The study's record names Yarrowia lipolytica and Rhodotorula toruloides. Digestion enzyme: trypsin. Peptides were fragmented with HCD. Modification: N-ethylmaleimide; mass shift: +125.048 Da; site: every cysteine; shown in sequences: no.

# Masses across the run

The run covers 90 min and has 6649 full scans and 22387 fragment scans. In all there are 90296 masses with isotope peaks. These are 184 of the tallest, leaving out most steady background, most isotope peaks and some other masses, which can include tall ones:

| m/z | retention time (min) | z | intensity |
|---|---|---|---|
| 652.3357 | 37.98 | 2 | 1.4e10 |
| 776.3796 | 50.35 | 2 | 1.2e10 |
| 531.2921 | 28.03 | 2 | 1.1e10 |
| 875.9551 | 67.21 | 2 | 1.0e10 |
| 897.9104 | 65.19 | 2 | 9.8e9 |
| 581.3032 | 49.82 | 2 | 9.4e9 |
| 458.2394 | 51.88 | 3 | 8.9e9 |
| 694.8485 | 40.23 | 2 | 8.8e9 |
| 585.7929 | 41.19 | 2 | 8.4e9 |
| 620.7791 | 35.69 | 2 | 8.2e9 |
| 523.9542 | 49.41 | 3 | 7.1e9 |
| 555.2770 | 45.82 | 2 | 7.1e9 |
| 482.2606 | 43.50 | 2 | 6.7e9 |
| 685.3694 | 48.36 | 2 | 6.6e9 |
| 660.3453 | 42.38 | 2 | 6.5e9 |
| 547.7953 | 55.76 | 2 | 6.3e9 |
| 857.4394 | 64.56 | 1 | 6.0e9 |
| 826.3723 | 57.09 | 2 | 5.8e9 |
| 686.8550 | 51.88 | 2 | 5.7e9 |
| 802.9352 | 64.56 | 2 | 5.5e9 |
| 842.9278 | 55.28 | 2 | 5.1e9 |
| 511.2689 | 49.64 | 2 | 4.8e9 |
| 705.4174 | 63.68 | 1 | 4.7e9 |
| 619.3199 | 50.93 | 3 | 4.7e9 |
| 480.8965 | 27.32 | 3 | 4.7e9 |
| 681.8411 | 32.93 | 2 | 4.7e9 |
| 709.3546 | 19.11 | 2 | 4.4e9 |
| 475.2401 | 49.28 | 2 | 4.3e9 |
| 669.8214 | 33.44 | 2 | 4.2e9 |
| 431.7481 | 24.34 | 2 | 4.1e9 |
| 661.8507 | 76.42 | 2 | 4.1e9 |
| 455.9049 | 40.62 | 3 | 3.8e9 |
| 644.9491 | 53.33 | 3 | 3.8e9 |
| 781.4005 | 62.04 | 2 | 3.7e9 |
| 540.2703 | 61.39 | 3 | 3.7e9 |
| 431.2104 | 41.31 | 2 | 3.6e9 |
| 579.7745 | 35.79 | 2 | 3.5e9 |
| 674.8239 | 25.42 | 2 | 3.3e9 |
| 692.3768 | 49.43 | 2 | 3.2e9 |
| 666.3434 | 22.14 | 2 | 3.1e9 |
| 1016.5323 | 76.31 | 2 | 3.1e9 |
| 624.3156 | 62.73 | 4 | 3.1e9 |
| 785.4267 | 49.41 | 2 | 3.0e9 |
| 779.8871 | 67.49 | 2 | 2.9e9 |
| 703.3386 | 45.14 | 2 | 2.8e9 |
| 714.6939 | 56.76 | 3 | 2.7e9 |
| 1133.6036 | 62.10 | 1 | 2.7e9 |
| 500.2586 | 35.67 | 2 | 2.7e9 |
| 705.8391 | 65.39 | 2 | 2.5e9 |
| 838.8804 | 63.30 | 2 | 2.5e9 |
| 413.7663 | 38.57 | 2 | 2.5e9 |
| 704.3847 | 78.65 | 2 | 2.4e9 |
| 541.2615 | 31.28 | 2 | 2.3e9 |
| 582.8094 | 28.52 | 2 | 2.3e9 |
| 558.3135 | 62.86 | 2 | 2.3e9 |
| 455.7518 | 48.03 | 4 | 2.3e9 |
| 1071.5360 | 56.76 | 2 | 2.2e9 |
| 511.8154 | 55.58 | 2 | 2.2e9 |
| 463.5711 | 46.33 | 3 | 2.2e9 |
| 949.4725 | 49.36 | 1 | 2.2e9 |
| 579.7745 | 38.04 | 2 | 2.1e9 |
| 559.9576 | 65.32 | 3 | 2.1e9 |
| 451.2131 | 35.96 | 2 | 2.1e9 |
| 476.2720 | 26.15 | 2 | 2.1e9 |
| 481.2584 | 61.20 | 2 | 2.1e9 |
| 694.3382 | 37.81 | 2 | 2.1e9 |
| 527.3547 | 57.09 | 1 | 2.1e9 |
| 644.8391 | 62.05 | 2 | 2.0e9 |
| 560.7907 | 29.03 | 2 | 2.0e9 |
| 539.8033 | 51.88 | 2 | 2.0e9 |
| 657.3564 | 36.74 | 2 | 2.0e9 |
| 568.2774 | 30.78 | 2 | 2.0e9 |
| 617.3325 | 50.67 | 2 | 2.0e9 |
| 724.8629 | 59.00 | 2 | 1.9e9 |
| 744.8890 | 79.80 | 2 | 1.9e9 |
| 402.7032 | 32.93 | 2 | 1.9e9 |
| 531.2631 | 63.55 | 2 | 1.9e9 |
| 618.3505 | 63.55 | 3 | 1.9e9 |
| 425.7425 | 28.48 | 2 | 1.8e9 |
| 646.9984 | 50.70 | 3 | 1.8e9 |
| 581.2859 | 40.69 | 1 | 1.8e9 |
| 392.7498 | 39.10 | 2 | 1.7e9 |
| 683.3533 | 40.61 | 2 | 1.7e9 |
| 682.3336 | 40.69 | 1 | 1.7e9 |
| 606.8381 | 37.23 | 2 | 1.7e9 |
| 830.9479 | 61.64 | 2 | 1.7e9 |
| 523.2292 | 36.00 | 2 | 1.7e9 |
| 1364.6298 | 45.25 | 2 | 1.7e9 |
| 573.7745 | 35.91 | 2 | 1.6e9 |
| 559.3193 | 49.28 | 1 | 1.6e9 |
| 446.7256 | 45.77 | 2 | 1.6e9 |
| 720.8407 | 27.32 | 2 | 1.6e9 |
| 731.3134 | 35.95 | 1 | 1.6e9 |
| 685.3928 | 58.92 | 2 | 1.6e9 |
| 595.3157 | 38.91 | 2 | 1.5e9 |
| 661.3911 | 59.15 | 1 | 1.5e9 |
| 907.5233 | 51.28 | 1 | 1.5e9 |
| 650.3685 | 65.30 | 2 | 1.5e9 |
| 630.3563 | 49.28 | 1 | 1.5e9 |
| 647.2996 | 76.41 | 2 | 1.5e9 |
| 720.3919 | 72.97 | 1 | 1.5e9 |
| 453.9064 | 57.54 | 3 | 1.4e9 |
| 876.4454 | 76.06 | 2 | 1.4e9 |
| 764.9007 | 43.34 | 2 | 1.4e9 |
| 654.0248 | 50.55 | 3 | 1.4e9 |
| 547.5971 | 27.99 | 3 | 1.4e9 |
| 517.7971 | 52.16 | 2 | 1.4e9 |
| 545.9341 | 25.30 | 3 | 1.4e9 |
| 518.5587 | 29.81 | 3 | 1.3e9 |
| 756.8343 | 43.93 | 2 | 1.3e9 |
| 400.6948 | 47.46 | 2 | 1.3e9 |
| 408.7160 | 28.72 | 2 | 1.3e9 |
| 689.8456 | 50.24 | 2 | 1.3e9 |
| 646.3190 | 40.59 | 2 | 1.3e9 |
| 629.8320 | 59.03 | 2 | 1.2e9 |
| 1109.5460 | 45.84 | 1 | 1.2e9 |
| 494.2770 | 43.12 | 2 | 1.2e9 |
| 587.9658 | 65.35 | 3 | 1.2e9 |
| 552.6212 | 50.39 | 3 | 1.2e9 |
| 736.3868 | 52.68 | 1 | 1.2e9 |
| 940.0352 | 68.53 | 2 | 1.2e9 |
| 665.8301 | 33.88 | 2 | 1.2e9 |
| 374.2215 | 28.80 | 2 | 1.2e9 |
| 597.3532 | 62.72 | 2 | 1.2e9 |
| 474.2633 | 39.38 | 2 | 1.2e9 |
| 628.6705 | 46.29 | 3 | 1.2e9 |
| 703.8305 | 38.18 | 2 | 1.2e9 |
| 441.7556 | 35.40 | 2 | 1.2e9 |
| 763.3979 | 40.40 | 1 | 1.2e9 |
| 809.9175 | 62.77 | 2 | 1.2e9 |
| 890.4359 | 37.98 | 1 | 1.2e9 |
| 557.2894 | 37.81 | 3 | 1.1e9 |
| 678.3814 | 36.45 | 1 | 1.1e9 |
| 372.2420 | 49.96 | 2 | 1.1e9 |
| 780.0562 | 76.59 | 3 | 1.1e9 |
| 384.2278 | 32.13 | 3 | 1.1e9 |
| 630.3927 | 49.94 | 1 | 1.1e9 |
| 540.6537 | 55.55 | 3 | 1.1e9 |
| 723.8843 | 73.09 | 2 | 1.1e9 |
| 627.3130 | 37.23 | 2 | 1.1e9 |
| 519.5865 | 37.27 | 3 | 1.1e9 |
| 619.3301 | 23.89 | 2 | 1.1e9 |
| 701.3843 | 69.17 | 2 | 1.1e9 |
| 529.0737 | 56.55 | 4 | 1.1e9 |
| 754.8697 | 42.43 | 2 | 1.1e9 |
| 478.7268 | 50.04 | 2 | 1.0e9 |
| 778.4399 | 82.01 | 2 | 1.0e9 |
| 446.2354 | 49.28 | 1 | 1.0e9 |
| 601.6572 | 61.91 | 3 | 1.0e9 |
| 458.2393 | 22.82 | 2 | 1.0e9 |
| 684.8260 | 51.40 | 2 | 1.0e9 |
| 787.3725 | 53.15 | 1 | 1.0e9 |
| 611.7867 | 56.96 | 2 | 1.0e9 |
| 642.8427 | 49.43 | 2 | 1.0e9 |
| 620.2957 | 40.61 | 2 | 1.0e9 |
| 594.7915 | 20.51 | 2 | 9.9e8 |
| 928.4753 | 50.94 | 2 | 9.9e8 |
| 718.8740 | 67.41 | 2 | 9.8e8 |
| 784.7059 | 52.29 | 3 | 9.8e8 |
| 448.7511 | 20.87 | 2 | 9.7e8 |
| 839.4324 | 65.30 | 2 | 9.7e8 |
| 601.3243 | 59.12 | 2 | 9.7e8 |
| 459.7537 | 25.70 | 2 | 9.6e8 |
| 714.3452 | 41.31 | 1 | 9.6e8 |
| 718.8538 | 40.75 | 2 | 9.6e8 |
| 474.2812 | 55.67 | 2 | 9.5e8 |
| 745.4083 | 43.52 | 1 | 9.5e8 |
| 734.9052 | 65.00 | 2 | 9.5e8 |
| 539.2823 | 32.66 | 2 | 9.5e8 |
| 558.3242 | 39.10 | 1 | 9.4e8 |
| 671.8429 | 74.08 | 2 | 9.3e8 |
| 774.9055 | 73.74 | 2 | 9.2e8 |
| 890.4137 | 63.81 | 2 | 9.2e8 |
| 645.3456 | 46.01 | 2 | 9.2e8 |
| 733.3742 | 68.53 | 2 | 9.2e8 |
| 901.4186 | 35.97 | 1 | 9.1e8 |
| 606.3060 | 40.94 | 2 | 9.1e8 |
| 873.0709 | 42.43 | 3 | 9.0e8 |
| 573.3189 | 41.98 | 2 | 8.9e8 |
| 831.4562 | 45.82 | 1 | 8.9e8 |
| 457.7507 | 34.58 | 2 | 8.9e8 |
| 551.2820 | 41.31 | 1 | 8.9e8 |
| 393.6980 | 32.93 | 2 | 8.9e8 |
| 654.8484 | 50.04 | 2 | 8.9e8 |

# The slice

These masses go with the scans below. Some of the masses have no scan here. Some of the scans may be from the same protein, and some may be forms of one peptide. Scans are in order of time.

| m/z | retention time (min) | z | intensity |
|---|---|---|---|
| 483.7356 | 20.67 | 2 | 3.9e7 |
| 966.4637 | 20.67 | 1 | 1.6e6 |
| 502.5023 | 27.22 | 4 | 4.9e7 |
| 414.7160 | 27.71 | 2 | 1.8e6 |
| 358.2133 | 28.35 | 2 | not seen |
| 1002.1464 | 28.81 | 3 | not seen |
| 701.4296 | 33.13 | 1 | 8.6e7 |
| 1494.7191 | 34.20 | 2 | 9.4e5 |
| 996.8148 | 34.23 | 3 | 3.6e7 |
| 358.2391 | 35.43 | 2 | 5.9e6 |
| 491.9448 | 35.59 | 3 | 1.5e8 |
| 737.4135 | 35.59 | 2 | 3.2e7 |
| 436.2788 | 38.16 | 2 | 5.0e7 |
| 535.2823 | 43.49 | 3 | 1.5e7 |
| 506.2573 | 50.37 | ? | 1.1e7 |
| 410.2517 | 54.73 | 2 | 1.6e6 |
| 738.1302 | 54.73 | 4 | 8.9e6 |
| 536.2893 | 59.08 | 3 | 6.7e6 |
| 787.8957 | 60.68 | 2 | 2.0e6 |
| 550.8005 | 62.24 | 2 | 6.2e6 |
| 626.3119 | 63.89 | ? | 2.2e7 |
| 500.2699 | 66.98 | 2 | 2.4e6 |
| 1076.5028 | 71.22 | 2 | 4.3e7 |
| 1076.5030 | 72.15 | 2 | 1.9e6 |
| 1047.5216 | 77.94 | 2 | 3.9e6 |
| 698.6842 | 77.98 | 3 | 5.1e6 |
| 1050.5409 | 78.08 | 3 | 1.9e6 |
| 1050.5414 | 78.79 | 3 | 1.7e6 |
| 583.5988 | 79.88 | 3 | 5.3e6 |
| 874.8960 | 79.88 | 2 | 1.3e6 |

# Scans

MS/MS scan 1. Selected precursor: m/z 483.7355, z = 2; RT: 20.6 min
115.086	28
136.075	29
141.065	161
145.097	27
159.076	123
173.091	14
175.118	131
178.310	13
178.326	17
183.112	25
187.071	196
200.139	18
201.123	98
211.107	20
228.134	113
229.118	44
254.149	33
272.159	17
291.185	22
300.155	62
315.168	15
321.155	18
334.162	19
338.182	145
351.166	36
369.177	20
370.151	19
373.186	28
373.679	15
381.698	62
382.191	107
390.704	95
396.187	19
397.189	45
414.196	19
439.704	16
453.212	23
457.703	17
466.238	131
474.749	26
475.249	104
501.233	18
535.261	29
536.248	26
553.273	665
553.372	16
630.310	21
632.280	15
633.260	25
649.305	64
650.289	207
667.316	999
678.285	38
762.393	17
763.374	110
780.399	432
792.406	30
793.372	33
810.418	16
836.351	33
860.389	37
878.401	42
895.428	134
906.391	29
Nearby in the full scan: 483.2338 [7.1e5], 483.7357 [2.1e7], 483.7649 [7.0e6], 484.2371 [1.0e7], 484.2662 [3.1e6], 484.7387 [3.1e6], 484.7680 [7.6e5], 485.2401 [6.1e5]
Peak assignments: {"y1 +R": 175.118, "y2 +Y": 338.182, "y3 +Q": 466.238, "y4 +S": 553.273, "y5 +N": 667.316, "y5²⁺": 334.162, "y6 +L": 780.399, "y6²⁺": 390.704, "y7 +D": 895.428, "b2 +AD": 187.071, "b3 +L": 300.155, "b4 +N": 414.196, "b5 +S": 501.233, "y2-NH3": 321.155, "y4-H2O": 535.261, "y4-NH3": 536.248, "y5-H2O": 649.305, "y5-NH3": 650.289, "y6-H2O": 762.393, "y6-NH3": 763.374, "y6-H2O²⁺": 381.698, "y6-NH3²⁺": 382.191, "y7-NH3": 878.401, "y7-NH3²⁺": 439.704, "b4-H2O": 396.187, "a2": 159.076, "a3": 272.159, "internal LN-CO": 200.139, "internal DL-CO": 201.123, "internal LN": 228.134, "internal DL": 229.118, "internal LNS": 315.168, "imm(Y)": 136.075}
Proposed peptide: ADLNSQYR (very high)

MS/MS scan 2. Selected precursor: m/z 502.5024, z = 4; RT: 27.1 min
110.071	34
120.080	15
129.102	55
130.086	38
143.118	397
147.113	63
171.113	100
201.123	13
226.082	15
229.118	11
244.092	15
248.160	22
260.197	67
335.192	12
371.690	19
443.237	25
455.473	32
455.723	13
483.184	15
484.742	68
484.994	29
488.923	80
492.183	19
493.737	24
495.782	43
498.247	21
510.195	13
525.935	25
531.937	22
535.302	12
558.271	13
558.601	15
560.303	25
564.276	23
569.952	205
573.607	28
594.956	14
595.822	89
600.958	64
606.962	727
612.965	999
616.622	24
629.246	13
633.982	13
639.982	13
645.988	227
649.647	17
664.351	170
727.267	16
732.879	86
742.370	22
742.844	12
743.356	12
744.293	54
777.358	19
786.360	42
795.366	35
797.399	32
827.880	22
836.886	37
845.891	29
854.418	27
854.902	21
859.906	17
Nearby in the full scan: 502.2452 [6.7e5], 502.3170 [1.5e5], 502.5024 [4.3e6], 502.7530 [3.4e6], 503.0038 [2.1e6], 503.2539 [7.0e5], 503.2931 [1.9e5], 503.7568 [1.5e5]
Peak assignments: {"y1 +K": 147.113, "y2 +T": 248.160, "y3 +S": 335.192, "y5 +SL": 535.302, "y9²⁺": 495.782, "y10²⁺ +E": 560.303, "y11²⁺ +A": 595.822, "y12²⁺ +H": 664.351, "y12³⁺": 443.237, "y13²⁺ +H": 732.879, "y13³⁺": 488.923, "y14²⁺ +E": 797.399, "y14³⁺": 531.937, "y15²⁺ +N": 854.418, "y15³⁺": 569.952, "y16³⁺ +E": 612.965, "y17³⁺ +V": 645.988, "y17⁴⁺": 484.742, "b2 +AV": 171.113, "b15³⁺": 558.271, "y1-H2O": 129.102, "y1-NH3": 130.086, "a2": 143.118, "prec-NH3⁴⁺": 498.247, "internal SL": 201.123, "internal EN-H2O": 226.082, "internal VE": 229.118, "internal EN": 244.092, "internal ENEH": 510.195, "imm(H)": 110.071, "y17⁴⁺ iso1": 484.994, "b15³⁺ iso1": 558.601}
Proposed peptide: AVENEHHAEALRDSLSTK (very high)

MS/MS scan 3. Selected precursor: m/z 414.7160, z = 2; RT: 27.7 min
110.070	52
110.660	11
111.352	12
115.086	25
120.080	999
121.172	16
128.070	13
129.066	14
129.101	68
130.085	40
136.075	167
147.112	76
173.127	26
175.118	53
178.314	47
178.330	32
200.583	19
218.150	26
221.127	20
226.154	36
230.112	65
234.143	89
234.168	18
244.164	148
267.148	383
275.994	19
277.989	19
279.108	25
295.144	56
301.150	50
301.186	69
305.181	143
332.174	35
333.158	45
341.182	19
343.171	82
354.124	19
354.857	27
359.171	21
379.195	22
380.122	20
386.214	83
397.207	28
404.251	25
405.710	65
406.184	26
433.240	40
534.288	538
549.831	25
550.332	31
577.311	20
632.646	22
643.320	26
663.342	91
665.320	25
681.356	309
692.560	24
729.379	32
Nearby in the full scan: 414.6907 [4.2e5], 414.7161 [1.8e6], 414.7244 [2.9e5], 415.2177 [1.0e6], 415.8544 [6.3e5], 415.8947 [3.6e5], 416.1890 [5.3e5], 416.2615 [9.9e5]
Peak assignments: {"y1 +K": 147.112, "y2 +S": 234.143, "y3 +A": 305.181, "y4 +Q": 433.240, "y5 +T": 534.288, "y6 +F": 681.356, "y6²⁺": 341.182, "b2 +FF": 295.144, "y1-H2O": 129.101, "y1-NH3": 130.085, "y6-H2O": 663.342, "y6-H2O²⁺": 332.174, "a2": 267.148, "prec-H2O²⁺": 405.710, "internal TQ": 230.112, "internal TQA": 301.150, "imm(F)": 120.080}
Proposed peptide: FFTQASK (very high)

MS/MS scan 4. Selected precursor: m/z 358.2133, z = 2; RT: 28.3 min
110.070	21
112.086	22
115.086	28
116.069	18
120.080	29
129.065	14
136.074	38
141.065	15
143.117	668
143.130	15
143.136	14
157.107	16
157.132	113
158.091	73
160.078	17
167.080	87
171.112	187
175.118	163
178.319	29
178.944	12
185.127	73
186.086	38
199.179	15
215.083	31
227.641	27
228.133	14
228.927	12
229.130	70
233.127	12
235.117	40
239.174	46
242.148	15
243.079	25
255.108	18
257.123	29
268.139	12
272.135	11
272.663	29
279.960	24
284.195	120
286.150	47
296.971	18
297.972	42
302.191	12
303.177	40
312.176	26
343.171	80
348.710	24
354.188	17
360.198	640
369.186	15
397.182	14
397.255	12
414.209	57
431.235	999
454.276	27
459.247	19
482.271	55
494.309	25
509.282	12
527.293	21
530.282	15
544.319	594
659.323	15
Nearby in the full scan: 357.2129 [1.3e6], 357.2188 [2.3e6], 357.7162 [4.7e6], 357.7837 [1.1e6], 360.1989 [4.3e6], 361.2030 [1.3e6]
Peak assignments: none made
Proposed peptide: no peptide assigned

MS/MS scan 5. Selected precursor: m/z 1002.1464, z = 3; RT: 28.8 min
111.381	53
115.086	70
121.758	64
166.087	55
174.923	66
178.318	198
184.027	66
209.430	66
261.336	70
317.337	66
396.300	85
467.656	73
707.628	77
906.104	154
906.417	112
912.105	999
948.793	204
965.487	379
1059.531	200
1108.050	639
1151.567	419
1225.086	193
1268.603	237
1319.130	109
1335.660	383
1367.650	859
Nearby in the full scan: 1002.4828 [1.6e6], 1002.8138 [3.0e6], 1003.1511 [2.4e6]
Peak assignments: {"y20²⁺": 965.487, "y23²⁺ +PST": 1108.050, "y24²⁺ +S": 1151.567, "y25²⁺ +M[Oxidation]": 1225.086, "y26²⁺ +S": 1268.603, "y27²⁺ +T": 1319.130, "y28²⁺ +P": 1367.650, "y28³⁺": 912.105, "y28-CH4SO²⁺": 1335.660, "a2": 115.086}
Proposed peptide: AAQPTSM[Oxidation]SPSTPTRPSSASSPSTAATGTPTR (high)

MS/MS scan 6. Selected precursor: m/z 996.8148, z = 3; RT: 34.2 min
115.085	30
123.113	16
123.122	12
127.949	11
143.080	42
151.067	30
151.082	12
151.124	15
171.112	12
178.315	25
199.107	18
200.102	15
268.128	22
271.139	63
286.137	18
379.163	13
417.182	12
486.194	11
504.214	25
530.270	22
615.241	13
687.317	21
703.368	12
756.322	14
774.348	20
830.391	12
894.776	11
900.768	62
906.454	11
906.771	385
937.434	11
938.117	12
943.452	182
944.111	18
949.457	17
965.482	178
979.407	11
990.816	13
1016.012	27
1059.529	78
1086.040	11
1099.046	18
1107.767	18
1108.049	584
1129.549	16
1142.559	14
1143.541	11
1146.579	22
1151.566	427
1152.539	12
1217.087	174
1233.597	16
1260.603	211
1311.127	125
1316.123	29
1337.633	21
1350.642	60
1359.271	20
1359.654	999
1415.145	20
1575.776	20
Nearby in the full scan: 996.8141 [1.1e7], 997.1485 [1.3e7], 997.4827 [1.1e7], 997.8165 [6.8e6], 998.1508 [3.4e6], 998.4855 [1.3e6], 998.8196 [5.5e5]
Relative to scan 5, this peptide measures about 15.99 Da lighter. Recurring here: that scan's y20²⁺, y23²⁺ and y24²⁺. Moved by the same mass, divided by the ion's charge: that scan's y25²⁺ to 1217.087, y26²⁺ to 1260.603, y27²⁺ to 1311.127, y28²⁺ to 1359.654, y28³⁺ to 906.771.
Peak assignments: {"y7": 703.368, "y11": 1059.529, "y11²⁺": 530.270, "y12 +S": 1146.579, "y13 +S": 1233.597, "y17": 1575.776, "y20²⁺ +PTR": 965.482, "y21²⁺ +T": 1016.012, "y23²⁺ +PS": 1108.049, "y24²⁺ +S": 1151.566, "y25²⁺ +M": 1217.087, "y26²⁺ +S": 1260.603, "y27²⁺ +T": 1311.127, "y28²⁺ +P": 1359.654, "y28³⁺": 906.771, "y29³⁺ +Q": 949.457, "b2 +AA": 143.080, "b3 +Q": 271.139, "b7": 687.317, "b8 +S": 774.348, "b24²⁺": 1143.541, "y12-NH3": 1129.549, "y23-H2O²⁺": 1099.046, "y24-H2O²⁺": 1142.559, "y28-H2O²⁺": 1350.642, "y29-NH3²⁺": 1415.145, "b8-H2O": 756.322, "a2": 115.085, "prec-H2O³⁺": 990.816, "internal PT-CO": 171.112, "internal PT": 199.107, "internal AQ": 200.102, "internal PTS-H2O": 268.128, "internal PTS": 286.137, "internal PTSM": 417.182, "internal PTSMS": 504.214}
Proposed peptide: AAQPTSMSPSTPTRPSSASSPSTAATGTPTR (high)

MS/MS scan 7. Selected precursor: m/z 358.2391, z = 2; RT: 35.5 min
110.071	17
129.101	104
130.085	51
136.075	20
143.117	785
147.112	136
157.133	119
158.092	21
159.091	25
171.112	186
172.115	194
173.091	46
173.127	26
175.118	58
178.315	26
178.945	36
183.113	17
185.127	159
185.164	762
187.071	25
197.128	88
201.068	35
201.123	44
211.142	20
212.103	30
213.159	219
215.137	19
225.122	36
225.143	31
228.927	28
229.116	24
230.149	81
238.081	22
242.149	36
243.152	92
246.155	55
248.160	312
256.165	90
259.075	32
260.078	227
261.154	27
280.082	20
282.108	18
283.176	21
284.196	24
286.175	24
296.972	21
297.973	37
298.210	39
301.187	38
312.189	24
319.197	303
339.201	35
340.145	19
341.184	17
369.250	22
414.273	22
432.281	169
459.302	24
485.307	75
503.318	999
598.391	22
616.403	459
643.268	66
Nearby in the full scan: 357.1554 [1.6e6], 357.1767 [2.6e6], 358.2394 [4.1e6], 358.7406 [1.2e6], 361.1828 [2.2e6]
Peak assignments: {"y1 +K": 147.112, "y2 +T": 248.160, "y3 +A": 319.197, "y4 +L": 432.281, "y5 +A": 503.318, "y6 +L": 616.403, "b2 +VL": 213.159, "b3 +A": 284.196, "y1-H2O": 129.101, "y1-NH3": 130.085, "y2-H2O": 230.149, "y3-H2O": 301.187, "y4-H2O": 414.273, "y5-H2O": 485.307, "y6-H2O": 598.391, "a2": 185.164, "internal LA-CO": 157.133, "internal AT": 173.091, "internal LA": 185.127, "internal ALA": 256.165, "internal LAT": 286.175, "internal LAL": 298.210, "internal LALA": 369.250}
Proposed peptide: VLALATK (high)

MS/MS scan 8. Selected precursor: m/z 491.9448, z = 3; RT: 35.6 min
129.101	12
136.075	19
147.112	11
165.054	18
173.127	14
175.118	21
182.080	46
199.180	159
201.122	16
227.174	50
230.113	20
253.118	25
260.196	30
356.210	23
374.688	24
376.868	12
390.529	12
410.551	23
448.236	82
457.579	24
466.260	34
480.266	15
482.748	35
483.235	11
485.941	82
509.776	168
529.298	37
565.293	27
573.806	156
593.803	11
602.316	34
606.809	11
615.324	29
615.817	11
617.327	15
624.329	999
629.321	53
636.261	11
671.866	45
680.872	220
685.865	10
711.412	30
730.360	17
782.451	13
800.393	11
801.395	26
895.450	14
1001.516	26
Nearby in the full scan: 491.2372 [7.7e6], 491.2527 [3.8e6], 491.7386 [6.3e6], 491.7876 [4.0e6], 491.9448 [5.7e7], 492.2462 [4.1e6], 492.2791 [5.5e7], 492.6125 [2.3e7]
Peak assignments: {"y1 +R": 175.118, "y8²⁺": 466.260, "y9²⁺ +S": 509.776, "y10²⁺ +Q": 573.806, "y11²⁺ +T": 624.329, "y12²⁺ +L": 680.872, "b2 +LL": 227.174, "y9-NH3": 1001.516, "y10-NH3²⁺": 565.293, "y11-H2O²⁺": 615.324, "y11-NH3²⁺": 615.817, "y12-H2O²⁺": 671.866, "a2": 199.180, "prec-H2O³⁺": 485.941, "internal TQ": 230.113}
Proposed peptide: LLTQSATRPVMTR (very high)

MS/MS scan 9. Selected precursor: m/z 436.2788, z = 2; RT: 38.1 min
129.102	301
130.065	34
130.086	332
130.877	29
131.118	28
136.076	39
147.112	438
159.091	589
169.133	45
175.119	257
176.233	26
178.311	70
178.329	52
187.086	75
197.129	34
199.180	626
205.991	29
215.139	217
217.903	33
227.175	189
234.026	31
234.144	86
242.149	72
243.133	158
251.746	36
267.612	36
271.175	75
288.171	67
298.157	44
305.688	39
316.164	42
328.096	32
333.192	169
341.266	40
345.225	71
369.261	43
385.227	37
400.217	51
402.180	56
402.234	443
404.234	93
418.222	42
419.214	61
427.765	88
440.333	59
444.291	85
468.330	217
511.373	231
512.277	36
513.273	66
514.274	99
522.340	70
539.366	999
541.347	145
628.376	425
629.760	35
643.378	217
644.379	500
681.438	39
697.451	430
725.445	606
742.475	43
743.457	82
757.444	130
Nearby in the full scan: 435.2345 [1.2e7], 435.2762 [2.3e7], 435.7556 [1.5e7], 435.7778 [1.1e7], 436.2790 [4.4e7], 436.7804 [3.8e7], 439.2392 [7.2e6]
Peak assignments: none made
Proposed peptide: no confident match

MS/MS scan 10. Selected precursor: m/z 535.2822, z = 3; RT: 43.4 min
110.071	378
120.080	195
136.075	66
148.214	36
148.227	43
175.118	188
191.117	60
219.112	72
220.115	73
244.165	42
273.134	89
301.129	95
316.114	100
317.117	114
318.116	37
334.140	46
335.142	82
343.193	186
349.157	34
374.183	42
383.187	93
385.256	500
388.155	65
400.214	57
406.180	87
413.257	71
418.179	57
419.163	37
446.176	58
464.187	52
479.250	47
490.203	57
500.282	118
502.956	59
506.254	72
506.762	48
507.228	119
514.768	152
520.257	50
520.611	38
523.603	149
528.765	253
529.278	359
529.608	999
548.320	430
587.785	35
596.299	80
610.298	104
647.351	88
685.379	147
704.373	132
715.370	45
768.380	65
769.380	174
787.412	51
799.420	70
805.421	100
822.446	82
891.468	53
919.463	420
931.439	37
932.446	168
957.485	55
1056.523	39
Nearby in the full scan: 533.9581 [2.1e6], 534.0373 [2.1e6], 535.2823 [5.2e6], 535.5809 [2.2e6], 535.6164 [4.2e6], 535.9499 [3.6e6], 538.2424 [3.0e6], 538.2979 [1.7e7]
Peak assignments: {"y1 +R": 175.118, "y3 +PL": 385.256, "y4 +Y": 548.320, "y5 +H": 685.379, "y5²⁺": 343.193, "y6 +N": 799.420, "y6²⁺": 400.214, "y8 +GT": 957.485, "y8²⁺": 479.250, "b4": 500.282, "b5 +F": 647.351, "b6 +G": 704.373, "b7 +T": 805.421, "b8 +N": 919.463, "b9 +H": 1056.523, "b9²⁺": 528.765, "b10²⁺ +Y": 610.298, "b12²⁺ +PL": 715.370, "b7-H2O": 787.412, "b9-NH3²⁺": 520.257, "a8": 891.468, "prec-H2O³⁺": 529.278, "prec-NH3³⁺": 529.608, "internal HY-CO": 273.134, "internal HY": 301.129, "imm(H)": 110.071, "imm(F)": 120.080, "imm(Y)": 136.075}
Proposed peptide: RETLFGTNHYPLR (very high)

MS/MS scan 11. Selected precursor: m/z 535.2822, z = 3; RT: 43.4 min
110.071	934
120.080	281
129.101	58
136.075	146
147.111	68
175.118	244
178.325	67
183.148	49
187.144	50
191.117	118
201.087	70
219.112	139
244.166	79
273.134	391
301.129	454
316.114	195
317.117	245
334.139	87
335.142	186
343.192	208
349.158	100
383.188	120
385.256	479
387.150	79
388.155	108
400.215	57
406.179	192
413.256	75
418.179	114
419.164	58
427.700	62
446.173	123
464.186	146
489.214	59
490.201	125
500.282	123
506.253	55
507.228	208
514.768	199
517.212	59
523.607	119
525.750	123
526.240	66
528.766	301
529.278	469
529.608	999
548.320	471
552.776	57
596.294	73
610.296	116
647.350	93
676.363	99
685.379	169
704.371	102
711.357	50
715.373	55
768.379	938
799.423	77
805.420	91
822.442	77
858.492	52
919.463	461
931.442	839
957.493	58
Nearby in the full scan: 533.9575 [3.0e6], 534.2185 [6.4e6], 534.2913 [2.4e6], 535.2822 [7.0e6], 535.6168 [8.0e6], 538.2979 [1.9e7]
The same precursor as scan 10 and at about the same time. The peaks in common include scan 10's y1, y3, y4, y5, y5²⁺, y6, y6²⁺ and y8.
Peak assignments: {"y1 +R": 175.118, "y3 +PL": 385.256, "y4 +Y": 548.320, "y5 +H": 685.379, "y5²⁺": 343.192, "y6 +N": 799.423, "y6²⁺": 400.215, "y8 +GT": 957.493, "b4": 500.282, "b5 +F": 647.350, "b6 +G": 704.371, "b7 +T": 805.420, "b8 +N": 919.463, "b9²⁺ +H": 528.766, "b10²⁺ +Y": 610.296, "b12²⁺ +PL": 715.373, "prec-H2O³⁺": 529.278, "prec-NH3³⁺": 529.608, "internal HY-CO": 273.134, "internal HY": 301.129, "imm(H)": 110.071, "imm(F)": 120.080, "imm(Y)": 136.075}
Proposed peptide: RETLFGTNHYPLR (very high)

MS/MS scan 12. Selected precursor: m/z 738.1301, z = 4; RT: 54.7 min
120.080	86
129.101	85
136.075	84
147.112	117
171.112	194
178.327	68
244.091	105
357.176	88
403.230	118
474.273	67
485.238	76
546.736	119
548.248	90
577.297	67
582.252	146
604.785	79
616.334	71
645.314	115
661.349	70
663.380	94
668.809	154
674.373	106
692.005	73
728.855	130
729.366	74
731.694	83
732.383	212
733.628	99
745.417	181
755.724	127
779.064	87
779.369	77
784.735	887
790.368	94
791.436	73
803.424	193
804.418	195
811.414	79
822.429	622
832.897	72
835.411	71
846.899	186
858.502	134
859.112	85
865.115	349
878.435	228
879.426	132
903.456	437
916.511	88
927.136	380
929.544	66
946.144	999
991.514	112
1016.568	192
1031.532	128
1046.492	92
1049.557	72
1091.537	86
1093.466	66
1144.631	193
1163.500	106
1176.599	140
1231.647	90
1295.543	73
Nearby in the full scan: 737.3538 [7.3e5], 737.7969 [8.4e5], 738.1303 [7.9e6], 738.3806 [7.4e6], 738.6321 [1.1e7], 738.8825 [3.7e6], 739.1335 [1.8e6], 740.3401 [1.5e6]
Peak assignments: {"y1 +K": 147.112, "y4 +AGQ": 403.230, "y8": 745.417, "y9 +L": 858.502, "y10 +A": 929.544, "y11 +S": 1016.568, "y12 +Q": 1144.631, "y22³⁺": 755.724, "y23²⁺ +S": 1176.599, "y23³⁺": 784.735, "y24³⁺ +I": 822.429, "y25³⁺ +Q": 865.115, "y27³⁺ +AD": 927.136, "y28³⁺ +G": 946.144, "b2 +LG": 171.112, "b4 +AD": 357.176, "b5 +Q": 485.238, "b16²⁺": 846.899, "b18³⁺ +IQ": 645.314, "y1-H2O": 129.101, "prec-H2O⁴⁺": 733.628, "internal DQ": 244.091}
Proposed peptide: LGADQISTSERPQGN[Deamidated]HIQSALATVAAGQK (moderate) / LGADQISTSERPQ[Deamidated]GNHIQSALATVAAGQK (very low)
Same sequence; the site is what is uncertain.

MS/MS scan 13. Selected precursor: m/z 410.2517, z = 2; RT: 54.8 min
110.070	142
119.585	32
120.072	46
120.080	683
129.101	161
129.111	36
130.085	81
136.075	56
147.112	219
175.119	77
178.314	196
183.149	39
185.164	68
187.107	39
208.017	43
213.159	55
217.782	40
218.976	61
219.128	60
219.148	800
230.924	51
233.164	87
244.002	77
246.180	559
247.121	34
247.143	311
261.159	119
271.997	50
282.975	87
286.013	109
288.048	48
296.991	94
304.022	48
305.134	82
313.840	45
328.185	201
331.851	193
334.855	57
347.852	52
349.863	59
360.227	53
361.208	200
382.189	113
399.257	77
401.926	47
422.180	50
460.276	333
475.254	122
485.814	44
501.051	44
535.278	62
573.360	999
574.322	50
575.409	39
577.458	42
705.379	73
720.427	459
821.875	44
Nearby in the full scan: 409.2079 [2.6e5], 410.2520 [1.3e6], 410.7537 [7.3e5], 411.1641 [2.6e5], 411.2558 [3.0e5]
Peak assignments: {"y1 +K": 147.112, "y2 +V": 246.180, "y5 +DIV": 573.360, "y6 +F": 720.427, "b2 +VF": 247.143, "b4 +DI": 475.254, "b5 +V": 574.322, "y1-H2O": 129.101, "y1-NH3": 130.085, "a2": 219.148, "internal IV-CO": 185.164, "internal IV": 213.159, "internal DIV": 328.185, "imm(F)": 120.080}
Proposed peptide: VFDIVVK (high)

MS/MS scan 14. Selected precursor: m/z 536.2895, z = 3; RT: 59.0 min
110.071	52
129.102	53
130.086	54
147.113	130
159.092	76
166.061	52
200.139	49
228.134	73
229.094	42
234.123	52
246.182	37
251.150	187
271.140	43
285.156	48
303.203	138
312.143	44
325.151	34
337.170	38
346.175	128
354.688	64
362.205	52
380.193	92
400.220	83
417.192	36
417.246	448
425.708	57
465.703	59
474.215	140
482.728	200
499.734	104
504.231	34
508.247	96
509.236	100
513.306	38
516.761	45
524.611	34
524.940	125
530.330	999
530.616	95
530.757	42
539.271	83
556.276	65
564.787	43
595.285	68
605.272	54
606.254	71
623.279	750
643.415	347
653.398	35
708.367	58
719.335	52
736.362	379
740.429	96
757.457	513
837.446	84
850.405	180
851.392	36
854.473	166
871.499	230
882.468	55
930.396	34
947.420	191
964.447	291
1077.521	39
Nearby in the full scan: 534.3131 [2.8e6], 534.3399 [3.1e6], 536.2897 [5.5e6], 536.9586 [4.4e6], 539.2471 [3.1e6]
Peak assignments: {"y1 +K": 147.113, "y2 +V": 246.182, "y3 +G": 303.203, "y4 +N": 417.246, "y5 +L": 530.330, "y6 +L": 643.415, "y7 +N": 757.457, "y8 +N": 871.499, "b2 +IH": 251.150, "b3 +E": 380.193, "b4 +E": 509.236, "b5 +N": 623.279, "b5²⁺": 312.143, "b6 +L": 736.362, "b7 +N": 850.405, "b7²⁺": 425.708, "b8 +N": 964.447, "b8²⁺": 482.728, "b9²⁺ +L": 539.271, "y1-H2O": 129.102, "y1-NH3": 130.086, "y4-NH3": 400.220, "y5-NH3": 513.306, "y7-NH3": 740.429, "y8-NH3": 854.473, "b5-H2O": 605.272, "b5-NH3": 606.254, "b6-NH3": 719.335, "b7-NH3²⁺": 417.192, "b8-NH3": 947.420, "b8-NH3²⁺": 474.215, "b9-NH3²⁺": 530.757, "a5": 595.285, "a6": 708.367, "prec-NH3³⁺": 530.616, "internal NL-CO": 200.139, "internal NL": 228.134, "internal NN": 229.094, "internal NGV": 271.140, "internal LNG": 285.156, "imm(H)": 110.071}
Proposed peptide: IHEENLNNLLNGVK (very high)

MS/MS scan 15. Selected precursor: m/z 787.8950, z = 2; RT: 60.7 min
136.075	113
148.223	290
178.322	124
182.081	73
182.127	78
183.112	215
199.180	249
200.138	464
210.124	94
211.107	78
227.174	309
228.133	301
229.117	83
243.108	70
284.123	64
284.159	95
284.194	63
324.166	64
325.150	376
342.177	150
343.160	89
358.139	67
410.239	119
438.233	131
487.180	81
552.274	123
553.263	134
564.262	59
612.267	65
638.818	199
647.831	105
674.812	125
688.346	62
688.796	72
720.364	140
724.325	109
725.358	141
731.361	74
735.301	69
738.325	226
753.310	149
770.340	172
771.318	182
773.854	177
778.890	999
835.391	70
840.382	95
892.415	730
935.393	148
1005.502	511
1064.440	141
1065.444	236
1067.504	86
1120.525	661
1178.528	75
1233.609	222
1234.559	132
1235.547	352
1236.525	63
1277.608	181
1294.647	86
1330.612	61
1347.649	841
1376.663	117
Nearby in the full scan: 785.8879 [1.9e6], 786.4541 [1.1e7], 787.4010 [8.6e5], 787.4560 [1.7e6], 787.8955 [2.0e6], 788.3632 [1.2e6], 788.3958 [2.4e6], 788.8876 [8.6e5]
Peak assignments: {"y1 +Y": 182.081, "y5": 564.262, "y6 +R": 720.364, "y7 +D": 835.391, "y8 +G": 892.415, "y9 +I": 1005.502, "y10 +D": 1120.525, "y11 +L": 1233.609, "y12 +N": 1347.649, "b2 +QV": 228.133, "b3 +N": 342.177, "b12": 1294.647, "b12²⁺": 647.831, "y12-NH3": 1330.612, "b2-H2O": 210.124, "b2-NH3": 211.107, "b3-H2O": 324.166, "b3-NH3": 325.150, "b4-NH3": 438.233, "b5-H2O": 552.274, "b5-NH3": 553.263, "b12-NH3": 1277.608, "b12-H2O²⁺": 638.818, "b13-NH3": 1376.663, "b13-H2O²⁺": 688.346, "a2": 200.138, "prec-H2O²⁺": 778.890, "internal LD": 229.117, "internal PAD": 284.123, "internal NLD": 343.160, "imm(Y)": 136.075}
Proposed peptide: QVNLDIGDRPADVY (very high)

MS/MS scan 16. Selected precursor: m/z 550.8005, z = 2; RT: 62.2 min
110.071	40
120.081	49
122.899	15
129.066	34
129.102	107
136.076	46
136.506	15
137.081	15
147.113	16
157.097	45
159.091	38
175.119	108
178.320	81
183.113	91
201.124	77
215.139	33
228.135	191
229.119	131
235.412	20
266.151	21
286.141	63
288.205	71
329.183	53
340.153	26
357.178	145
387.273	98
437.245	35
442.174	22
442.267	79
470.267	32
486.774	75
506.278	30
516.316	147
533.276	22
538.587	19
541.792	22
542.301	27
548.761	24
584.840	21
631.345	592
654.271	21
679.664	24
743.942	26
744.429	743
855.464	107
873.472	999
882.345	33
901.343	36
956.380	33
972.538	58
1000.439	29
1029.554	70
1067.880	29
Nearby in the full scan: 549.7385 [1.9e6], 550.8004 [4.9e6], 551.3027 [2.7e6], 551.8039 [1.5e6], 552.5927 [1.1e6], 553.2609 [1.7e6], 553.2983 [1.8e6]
Peak assignments: {"y1 +R": 175.119, "y2 +L": 288.205, "y3 +V": 387.273, "y4 +E": 516.316, "y5 +D": 631.345, "y6 +L": 744.429, "y7 +E": 873.472, "y8 +V": 972.538, "y8²⁺": 486.774, "y9 +G": 1029.554, "b2 +AG": 129.066, "b3 +V": 228.135, "b4 +E": 357.178, "b5 +L": 470.267, "y7-H2O": 855.464, "y9-H2O²⁺": 506.278, "a4": 329.183, "a5": 442.267, "internal GV-CO": 129.102, "internal GV": 157.097, "internal VE-CO": 201.124, "internal VE": 229.119, "internal GVE": 286.141}
Proposed peptide: AGVELDEVLR (very high)

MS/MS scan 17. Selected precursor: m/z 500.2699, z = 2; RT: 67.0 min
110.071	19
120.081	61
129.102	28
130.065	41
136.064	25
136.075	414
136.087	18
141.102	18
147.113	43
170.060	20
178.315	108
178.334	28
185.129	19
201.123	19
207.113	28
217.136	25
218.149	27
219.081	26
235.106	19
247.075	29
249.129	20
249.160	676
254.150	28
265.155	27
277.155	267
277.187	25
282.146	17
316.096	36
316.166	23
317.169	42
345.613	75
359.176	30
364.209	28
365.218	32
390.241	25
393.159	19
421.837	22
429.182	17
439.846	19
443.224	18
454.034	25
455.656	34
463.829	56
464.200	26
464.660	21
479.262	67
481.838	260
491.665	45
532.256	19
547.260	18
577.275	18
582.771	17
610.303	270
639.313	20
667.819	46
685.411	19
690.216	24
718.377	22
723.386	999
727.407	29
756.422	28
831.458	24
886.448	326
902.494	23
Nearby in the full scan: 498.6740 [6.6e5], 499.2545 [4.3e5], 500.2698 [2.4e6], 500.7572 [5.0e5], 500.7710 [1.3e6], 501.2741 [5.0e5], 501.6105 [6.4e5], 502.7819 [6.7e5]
Peak assignments: {"y1 +K": 147.113, "y2 +A": 218.149, "y3 +F": 365.218, "y4 +N": 479.262, "y5 +M": 610.303, "y6 +L": 723.386, "y7 +Y": 886.448, "b2 +LY": 277.155, "b3 +L": 390.241, "y1-H2O": 129.102, "y2-NH3": 201.123, "a2": 249.160, "internal LMN": 359.176, "internal MNF": 393.159, "internal MNFA": 464.200, "imm(F)": 120.081, "imm(Y)": 136.075}
Proposed peptide: LYLMNFAK (very high)

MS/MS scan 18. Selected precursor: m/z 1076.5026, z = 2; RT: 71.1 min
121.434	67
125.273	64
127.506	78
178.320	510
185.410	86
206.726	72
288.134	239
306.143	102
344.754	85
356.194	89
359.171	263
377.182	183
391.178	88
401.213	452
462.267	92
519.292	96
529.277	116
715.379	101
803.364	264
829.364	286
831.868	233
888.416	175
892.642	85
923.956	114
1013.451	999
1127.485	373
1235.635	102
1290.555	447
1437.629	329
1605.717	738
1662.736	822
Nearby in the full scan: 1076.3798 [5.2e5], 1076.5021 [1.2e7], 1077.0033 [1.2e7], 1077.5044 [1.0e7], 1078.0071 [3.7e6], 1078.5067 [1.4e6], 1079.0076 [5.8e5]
Peak assignments: {"y3 +PER": 401.213, "y7": 829.364, "y9 +PS": 1013.451, "y10 +N": 1127.485, "y11 +Y": 1290.555, "y12 +F": 1437.629, "y14 +PA": 1605.717, "y14²⁺": 803.364, "y15 +G": 1662.736, "y15²⁺": 831.868, "y16²⁺ +L": 888.416, "b3 +GFT": 306.143, "b4 +A": 377.182, "b8": 715.379, "b3-H2O": 288.134, "b4-H2O": 359.171, "b6-H2O": 529.277}
Proposed peptide: GFTALGPAFYNPSPESDPER (very high)

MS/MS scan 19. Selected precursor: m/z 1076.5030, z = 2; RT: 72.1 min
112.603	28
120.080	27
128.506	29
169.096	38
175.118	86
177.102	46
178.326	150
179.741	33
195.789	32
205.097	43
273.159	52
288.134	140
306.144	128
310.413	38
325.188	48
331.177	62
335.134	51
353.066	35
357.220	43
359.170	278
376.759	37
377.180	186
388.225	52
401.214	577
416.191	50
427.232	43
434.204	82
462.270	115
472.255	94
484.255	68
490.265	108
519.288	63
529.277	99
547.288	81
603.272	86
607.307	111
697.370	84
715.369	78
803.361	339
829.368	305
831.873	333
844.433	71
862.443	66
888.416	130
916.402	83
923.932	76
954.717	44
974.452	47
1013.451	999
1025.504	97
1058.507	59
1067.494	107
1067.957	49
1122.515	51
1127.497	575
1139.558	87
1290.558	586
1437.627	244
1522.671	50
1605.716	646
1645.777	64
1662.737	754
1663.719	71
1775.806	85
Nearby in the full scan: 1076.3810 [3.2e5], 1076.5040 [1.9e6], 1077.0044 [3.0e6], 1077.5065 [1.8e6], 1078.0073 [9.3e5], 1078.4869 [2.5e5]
The same precursor as scan 18. Shared peaks include that scan's y10, y11, y12, y14, y14²⁺, y15, y15²⁺ and y16²⁺.
Peak assignments: {"y1 +R": 175.118, "y3 +PE": 401.214, "y5 +SD": 603.272, "y7 +PE": 829.368, "y8 +S": 916.402, "y9 +P": 1013.451, "y10 +N": 1127.497, "y11 +Y": 1290.558, "y12 +F": 1437.627, "y14 +PA": 1605.716, "y14²⁺": 803.361, "y15 +G": 1662.737, "y15²⁺": 831.873, "y16 +L": 1775.806, "y16²⁺": 888.416, "y17²⁺ +A": 923.932, "y18²⁺ +T": 974.452, "b2 +GF": 205.097, "b3 +T": 306.144, "b4 +A": 377.180, "b5 +L": 490.265, "b6 +G": 547.288, "b9 +PAF": 862.443, "b10 +Y": 1025.504, "b11 +N": 1139.558, "b3-H2O": 288.134, "b4-H2O": 359.170, "b5-H2O": 472.255, "b6-H2O": 529.277, "b8-H2O": 697.370, "b9-H2O": 844.433, "b11-NH3": 1122.515, "a2": 177.102, "a5": 462.270, "a6": 519.288, "prec-H2O²⁺": 1067.494, "internal PA": 169.096, "imm(F)": 120.080}
Proposed peptide: GFTALGPAFYNPSPESDPER (very high)

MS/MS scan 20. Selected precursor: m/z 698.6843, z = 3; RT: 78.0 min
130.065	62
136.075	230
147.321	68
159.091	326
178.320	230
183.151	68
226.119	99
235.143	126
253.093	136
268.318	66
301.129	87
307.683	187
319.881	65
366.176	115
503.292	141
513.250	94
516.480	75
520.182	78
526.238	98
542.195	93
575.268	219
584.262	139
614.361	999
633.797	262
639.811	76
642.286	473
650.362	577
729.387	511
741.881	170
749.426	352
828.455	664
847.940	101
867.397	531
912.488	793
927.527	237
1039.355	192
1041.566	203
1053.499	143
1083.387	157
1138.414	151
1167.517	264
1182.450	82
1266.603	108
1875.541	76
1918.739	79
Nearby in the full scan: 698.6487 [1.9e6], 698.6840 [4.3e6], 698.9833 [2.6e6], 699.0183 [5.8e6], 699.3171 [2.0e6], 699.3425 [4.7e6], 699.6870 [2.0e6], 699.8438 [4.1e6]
Peak assignments: {"y5": 614.361, "y5²⁺": 307.683, "y6 +D": 729.387, "y7 +V": 828.455, "y8 +V": 927.527, "y9 +N": 1041.566, "b2 +DH": 253.093, "b3 +L": 366.176, "b4 +F": 513.250, "b5 +E": 642.286, "b7 +PQ": 867.397, "b9 +WN": 1167.517, "b9²⁺": 584.262, "b10²⁺ +V": 633.797, "internal PQ": 226.119, "internal WN": 301.129, "internal PQWN": 526.238, "imm(W)": 159.091}
Proposed peptide: DHLFEPQWNVVDPITQR (very high)

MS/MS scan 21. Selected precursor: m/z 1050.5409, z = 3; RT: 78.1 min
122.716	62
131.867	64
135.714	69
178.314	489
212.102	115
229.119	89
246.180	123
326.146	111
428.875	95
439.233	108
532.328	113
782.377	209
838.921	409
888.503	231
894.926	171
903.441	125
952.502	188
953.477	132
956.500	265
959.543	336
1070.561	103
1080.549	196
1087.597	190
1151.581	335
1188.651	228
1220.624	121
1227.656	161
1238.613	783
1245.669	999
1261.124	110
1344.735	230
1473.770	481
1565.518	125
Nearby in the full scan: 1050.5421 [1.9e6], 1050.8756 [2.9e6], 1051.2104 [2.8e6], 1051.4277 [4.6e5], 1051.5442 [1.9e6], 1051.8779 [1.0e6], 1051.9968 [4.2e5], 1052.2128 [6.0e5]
Peak assignments: {"y2 +VK": 246.180, "y8": 888.503, "y9 +A": 959.543, "y10 +Q": 1087.597, "y11 +T": 1188.651, "y12 +G": 1245.669, "y13 +V": 1344.735, "y14 +E": 1473.770, "y18²⁺": 956.500, "b4": 532.328, "b8": 952.502, "b9 +Q": 1080.549, "b10 +A": 1151.581, "b11 +S": 1238.613, "b14²⁺ +PNN": 782.377, "b15²⁺ +I": 838.921, "b16²⁺ +E": 903.441, "y10-NH3": 1070.561, "y12-H2O": 1227.656, "b11-H2O": 1220.624, "b16-NH3²⁺": 894.926, "internal PN": 212.102, "internal EV": 229.119, "internal PNN": 326.146}
Proposed peptide: IRYVGSFEQASPNNIEVGTQADLSDLVVK (very high)

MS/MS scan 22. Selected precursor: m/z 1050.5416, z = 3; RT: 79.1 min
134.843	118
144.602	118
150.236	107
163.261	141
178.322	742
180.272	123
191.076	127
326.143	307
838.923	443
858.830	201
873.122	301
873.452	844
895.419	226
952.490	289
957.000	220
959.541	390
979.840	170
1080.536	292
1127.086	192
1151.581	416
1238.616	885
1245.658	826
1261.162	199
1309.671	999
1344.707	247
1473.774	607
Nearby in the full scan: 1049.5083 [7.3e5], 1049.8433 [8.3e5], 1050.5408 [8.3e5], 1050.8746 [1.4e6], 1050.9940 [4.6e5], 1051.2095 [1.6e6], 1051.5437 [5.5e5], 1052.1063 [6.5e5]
The same precursor as scan 21. Recurring here: scan 21's b8, b9, b10, b11, b15²⁺, y9, y12 and y14.
Peak assignments: {"y9": 959.541, "y12 +GTQ": 1245.658, "y14 +EV": 1473.774, "b8": 952.490, "b9 +Q": 1080.536, "b10 +A": 1151.581, "b11 +S": 1238.616, "b15²⁺": 838.923}
Proposed peptide: IRYVGSFEQASPNNIEVGTQADLSDLVVK (high)

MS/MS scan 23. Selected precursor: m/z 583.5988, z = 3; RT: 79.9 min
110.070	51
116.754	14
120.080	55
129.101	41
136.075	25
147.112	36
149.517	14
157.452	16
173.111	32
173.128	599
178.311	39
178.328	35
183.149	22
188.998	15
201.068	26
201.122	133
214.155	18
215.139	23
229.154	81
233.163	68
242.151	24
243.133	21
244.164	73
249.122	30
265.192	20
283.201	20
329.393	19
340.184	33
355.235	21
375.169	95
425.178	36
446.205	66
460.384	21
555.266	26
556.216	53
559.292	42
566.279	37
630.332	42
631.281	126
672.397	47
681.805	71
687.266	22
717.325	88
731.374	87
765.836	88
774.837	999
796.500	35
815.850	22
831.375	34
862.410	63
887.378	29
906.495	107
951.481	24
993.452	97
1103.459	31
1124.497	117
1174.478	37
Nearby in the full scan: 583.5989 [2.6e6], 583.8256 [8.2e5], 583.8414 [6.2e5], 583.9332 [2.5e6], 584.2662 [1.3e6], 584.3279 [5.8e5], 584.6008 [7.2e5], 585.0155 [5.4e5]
Peak assignments: {"y1 +K": 147.112, "y2 +C": 375.169, "y3 +A": 446.205, "y4 +L": 559.292, "y5 +A": 630.332, "y6 +T": 731.374, "y7 +M": 862.410, "y8 +M": 993.452, "y9 +M": 1124.497, "y10²⁺ +H": 631.281, "y11²⁺ +T": 681.805, "y12²⁺ +A": 717.325, "y13²⁺ +D": 774.837, "y14²⁺ +L": 831.375, "b2 +SL": 201.122, "b8": 887.378, "y1-H2O": 129.101, "y13-H2O²⁺": 765.836, "a2": 173.128, "internal DATH": 425.178, "imm(H)": 110.070}
Proposed peptide: SLDATHMMMTALACK (very high)

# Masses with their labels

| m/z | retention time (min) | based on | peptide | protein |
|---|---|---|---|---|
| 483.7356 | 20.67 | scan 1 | ADLNSQYR | AP complex subunit beta (A0A0K3CP35) |
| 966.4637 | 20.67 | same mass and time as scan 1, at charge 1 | ADLNSQYR | AP complex subunit beta (A0A0K3CP35) |
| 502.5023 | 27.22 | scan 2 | AVENEHHAEALRDSLSTK | DNA-directed RNA polymerase (A0A0K3CPA8) |
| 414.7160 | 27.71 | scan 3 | FFTQASK | DNA repair protein RAD50 (A0A2S9ZY21) |
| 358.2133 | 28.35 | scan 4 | unknown | - |
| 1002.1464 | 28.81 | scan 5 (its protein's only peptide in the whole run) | AAQPTSM[Oxidation]SPSTPTRPSSASSPSTAATGTPTR | BY PROTMAP: gi|472587306|gb|EMS24805.1| DUF625 domain protein [Rhodosporidium toruloides NP11] gi|647401233|emb|CDR47330.1| RHTO0S14e02234g1_1 [Rhodosporidium toruloides] (A0A0K3C9I4) (rests on one peptide) |
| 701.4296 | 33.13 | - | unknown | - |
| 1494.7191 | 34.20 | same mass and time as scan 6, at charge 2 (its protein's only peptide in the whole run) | AAQPTSMSPSTPTRPSSASSPSTAATGTPTR | BY PROTMAP: gi|472587306|gb|EMS24805.1| DUF625 domain protein [Rhodosporidium toruloides NP11] gi|647401233|emb|CDR47330.1| RHTO0S14e02234g1_1 [Rhodosporidium toruloides] (A0A0K3C9I4) (rests on one peptide) |
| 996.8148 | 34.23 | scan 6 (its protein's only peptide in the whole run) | AAQPTSMSPSTPTRPSSASSPSTAATGTPTR | BY PROTMAP: gi|472587306|gb|EMS24805.1| DUF625 domain protein [Rhodosporidium toruloides NP11] gi|647401233|emb|CDR47330.1| RHTO0S14e02234g1_1 [Rhodosporidium toruloides] (A0A0K3C9I4) (rests on one peptide) |
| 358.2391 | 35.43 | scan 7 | VLALATK | AP complex subunit beta (A0A0K3CP35) |
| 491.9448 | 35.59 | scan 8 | LLTQSATRPVMTR | BY PROTMAP: gi|342321713|gb|EGU13645.1| Salivary gland secretion 1 [Rhodotorula glutinis ATCC 204091] (A0A0K3CGB1) |
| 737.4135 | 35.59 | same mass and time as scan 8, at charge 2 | LLTQSATRPVMTR | BY PROTMAP: gi|342321713|gb|EGU13645.1| Salivary gland secretion 1 [Rhodotorula glutinis ATCC 204091] (A0A0K3CGB1) |
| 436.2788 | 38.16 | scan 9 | unknown | - |
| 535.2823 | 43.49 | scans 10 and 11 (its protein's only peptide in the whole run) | RETLFGTNHYPLR | BY PROTMAP: gi|472586279|gb|EMS23807.1| f-box protein pof6 [Rhodosporidium toruloides NP11] gi|647397635|emb|CDR40834.1| RHTO0S05e07756g1_1 [Rhodosporidium toruloides] (A0A0K3CKG6) (rests on one peptide) |
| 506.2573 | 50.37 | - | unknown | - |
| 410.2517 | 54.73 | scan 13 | VFDIVVK | a variant or close relative of DNA-directed RNA polymerase (A0A0K3CPA8) |
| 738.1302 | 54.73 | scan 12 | LGADQISTSERPQGN[Deamidated]HIQSALATVAAGQK (site uncertain) | AP complex subunit beta (A0A0K3CP35) |
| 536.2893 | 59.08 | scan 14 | IHEENLNNLLNGVK | DNA repair protein RAD50 (A0A2S9ZY21) |
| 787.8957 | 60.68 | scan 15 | QVNLDIGDRPADVY | DNA-directed RNA polymerase (A0A0K3CPA8) |
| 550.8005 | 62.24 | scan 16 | AGVELDEVLR | DNA-directed RNA polymerase (A0A0K3CPA8) |
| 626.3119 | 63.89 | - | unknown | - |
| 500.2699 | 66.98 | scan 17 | LYLMNFAK | AP complex subunit beta (A0A0K3CP35) |
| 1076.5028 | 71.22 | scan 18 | GFTALGPAFYNPSPESDPER | DNA-directed RNA polymerase (A0A0K3CPA8) |
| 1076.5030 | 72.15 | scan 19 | GFTALGPAFYNPSPESDPER | DNA-directed RNA polymerase (A0A0K3CPA8) |
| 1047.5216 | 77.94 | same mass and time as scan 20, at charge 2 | DHLFEPQWNVVDPITQR | DNA-directed RNA polymerase (A0A0K3CPA8) |
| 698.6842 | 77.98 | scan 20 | DHLFEPQWNVVDPITQR | DNA-directed RNA polymerase (A0A0K3CPA8) |
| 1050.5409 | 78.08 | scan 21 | IRYVGSFEQASPNNIEVGTQADLSDLVVK | BY PROTMAP: gi|342321713|gb|EGU13645.1| Salivary gland secretion 1 [Rhodotorula glutinis ATCC 204091] (A0A0K3CGB1) |
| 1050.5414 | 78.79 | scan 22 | IRYVGSFEQASPNNIEVGTQADLSDLVVK | BY PROTMAP: gi|342321713|gb|EGU13645.1| Salivary gland secretion 1 [Rhodotorula glutinis ATCC 204091] (A0A0K3CGB1) |
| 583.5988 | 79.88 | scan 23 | SLDATHMMMTALACK | DNA-directed RNA polymerase (A0A0K3CPA8) |
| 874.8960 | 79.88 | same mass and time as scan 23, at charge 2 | SLDATHMMMTALACK | DNA-directed RNA polymerase (A0A0K3CPA8) |

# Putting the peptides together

- Scans 1, 7, 12 and 17: 4 peptides of AP complex subunit beta (FGENESH: predicted gene_13.143, A0A0K3CP35). These scans cover residues 20-27, 71-78, 505-511 and 586-614 of its 709 residues.
- Scans 2, 13, 15, 16, 18, 19, 20 and 23: 7 peptides of DNA-directed RNA polymerase (FGENESH: predicted gene_13.228, A0A0K3CPA8) or of its close relatives.
- Scans 3 and 14: 2 peptides of DNA repair protein RAD50 (AAT19DRAFT_10801, A0A2S9ZY21). These scans cover residues 263-269 and 286-299 of its 1351 residues.
- Scans 8, 21 and 22: 2 peptides of BY PROTMAP: gi|342321713|gb|EGU13645.1| Salivary gland secretion 1 [Rhodotorula glutinis ATCC 204091] (FGENESH: predicted gene_3.543, A0A0K3CGB1). These scans cover residues 789-830 of its 840 residues.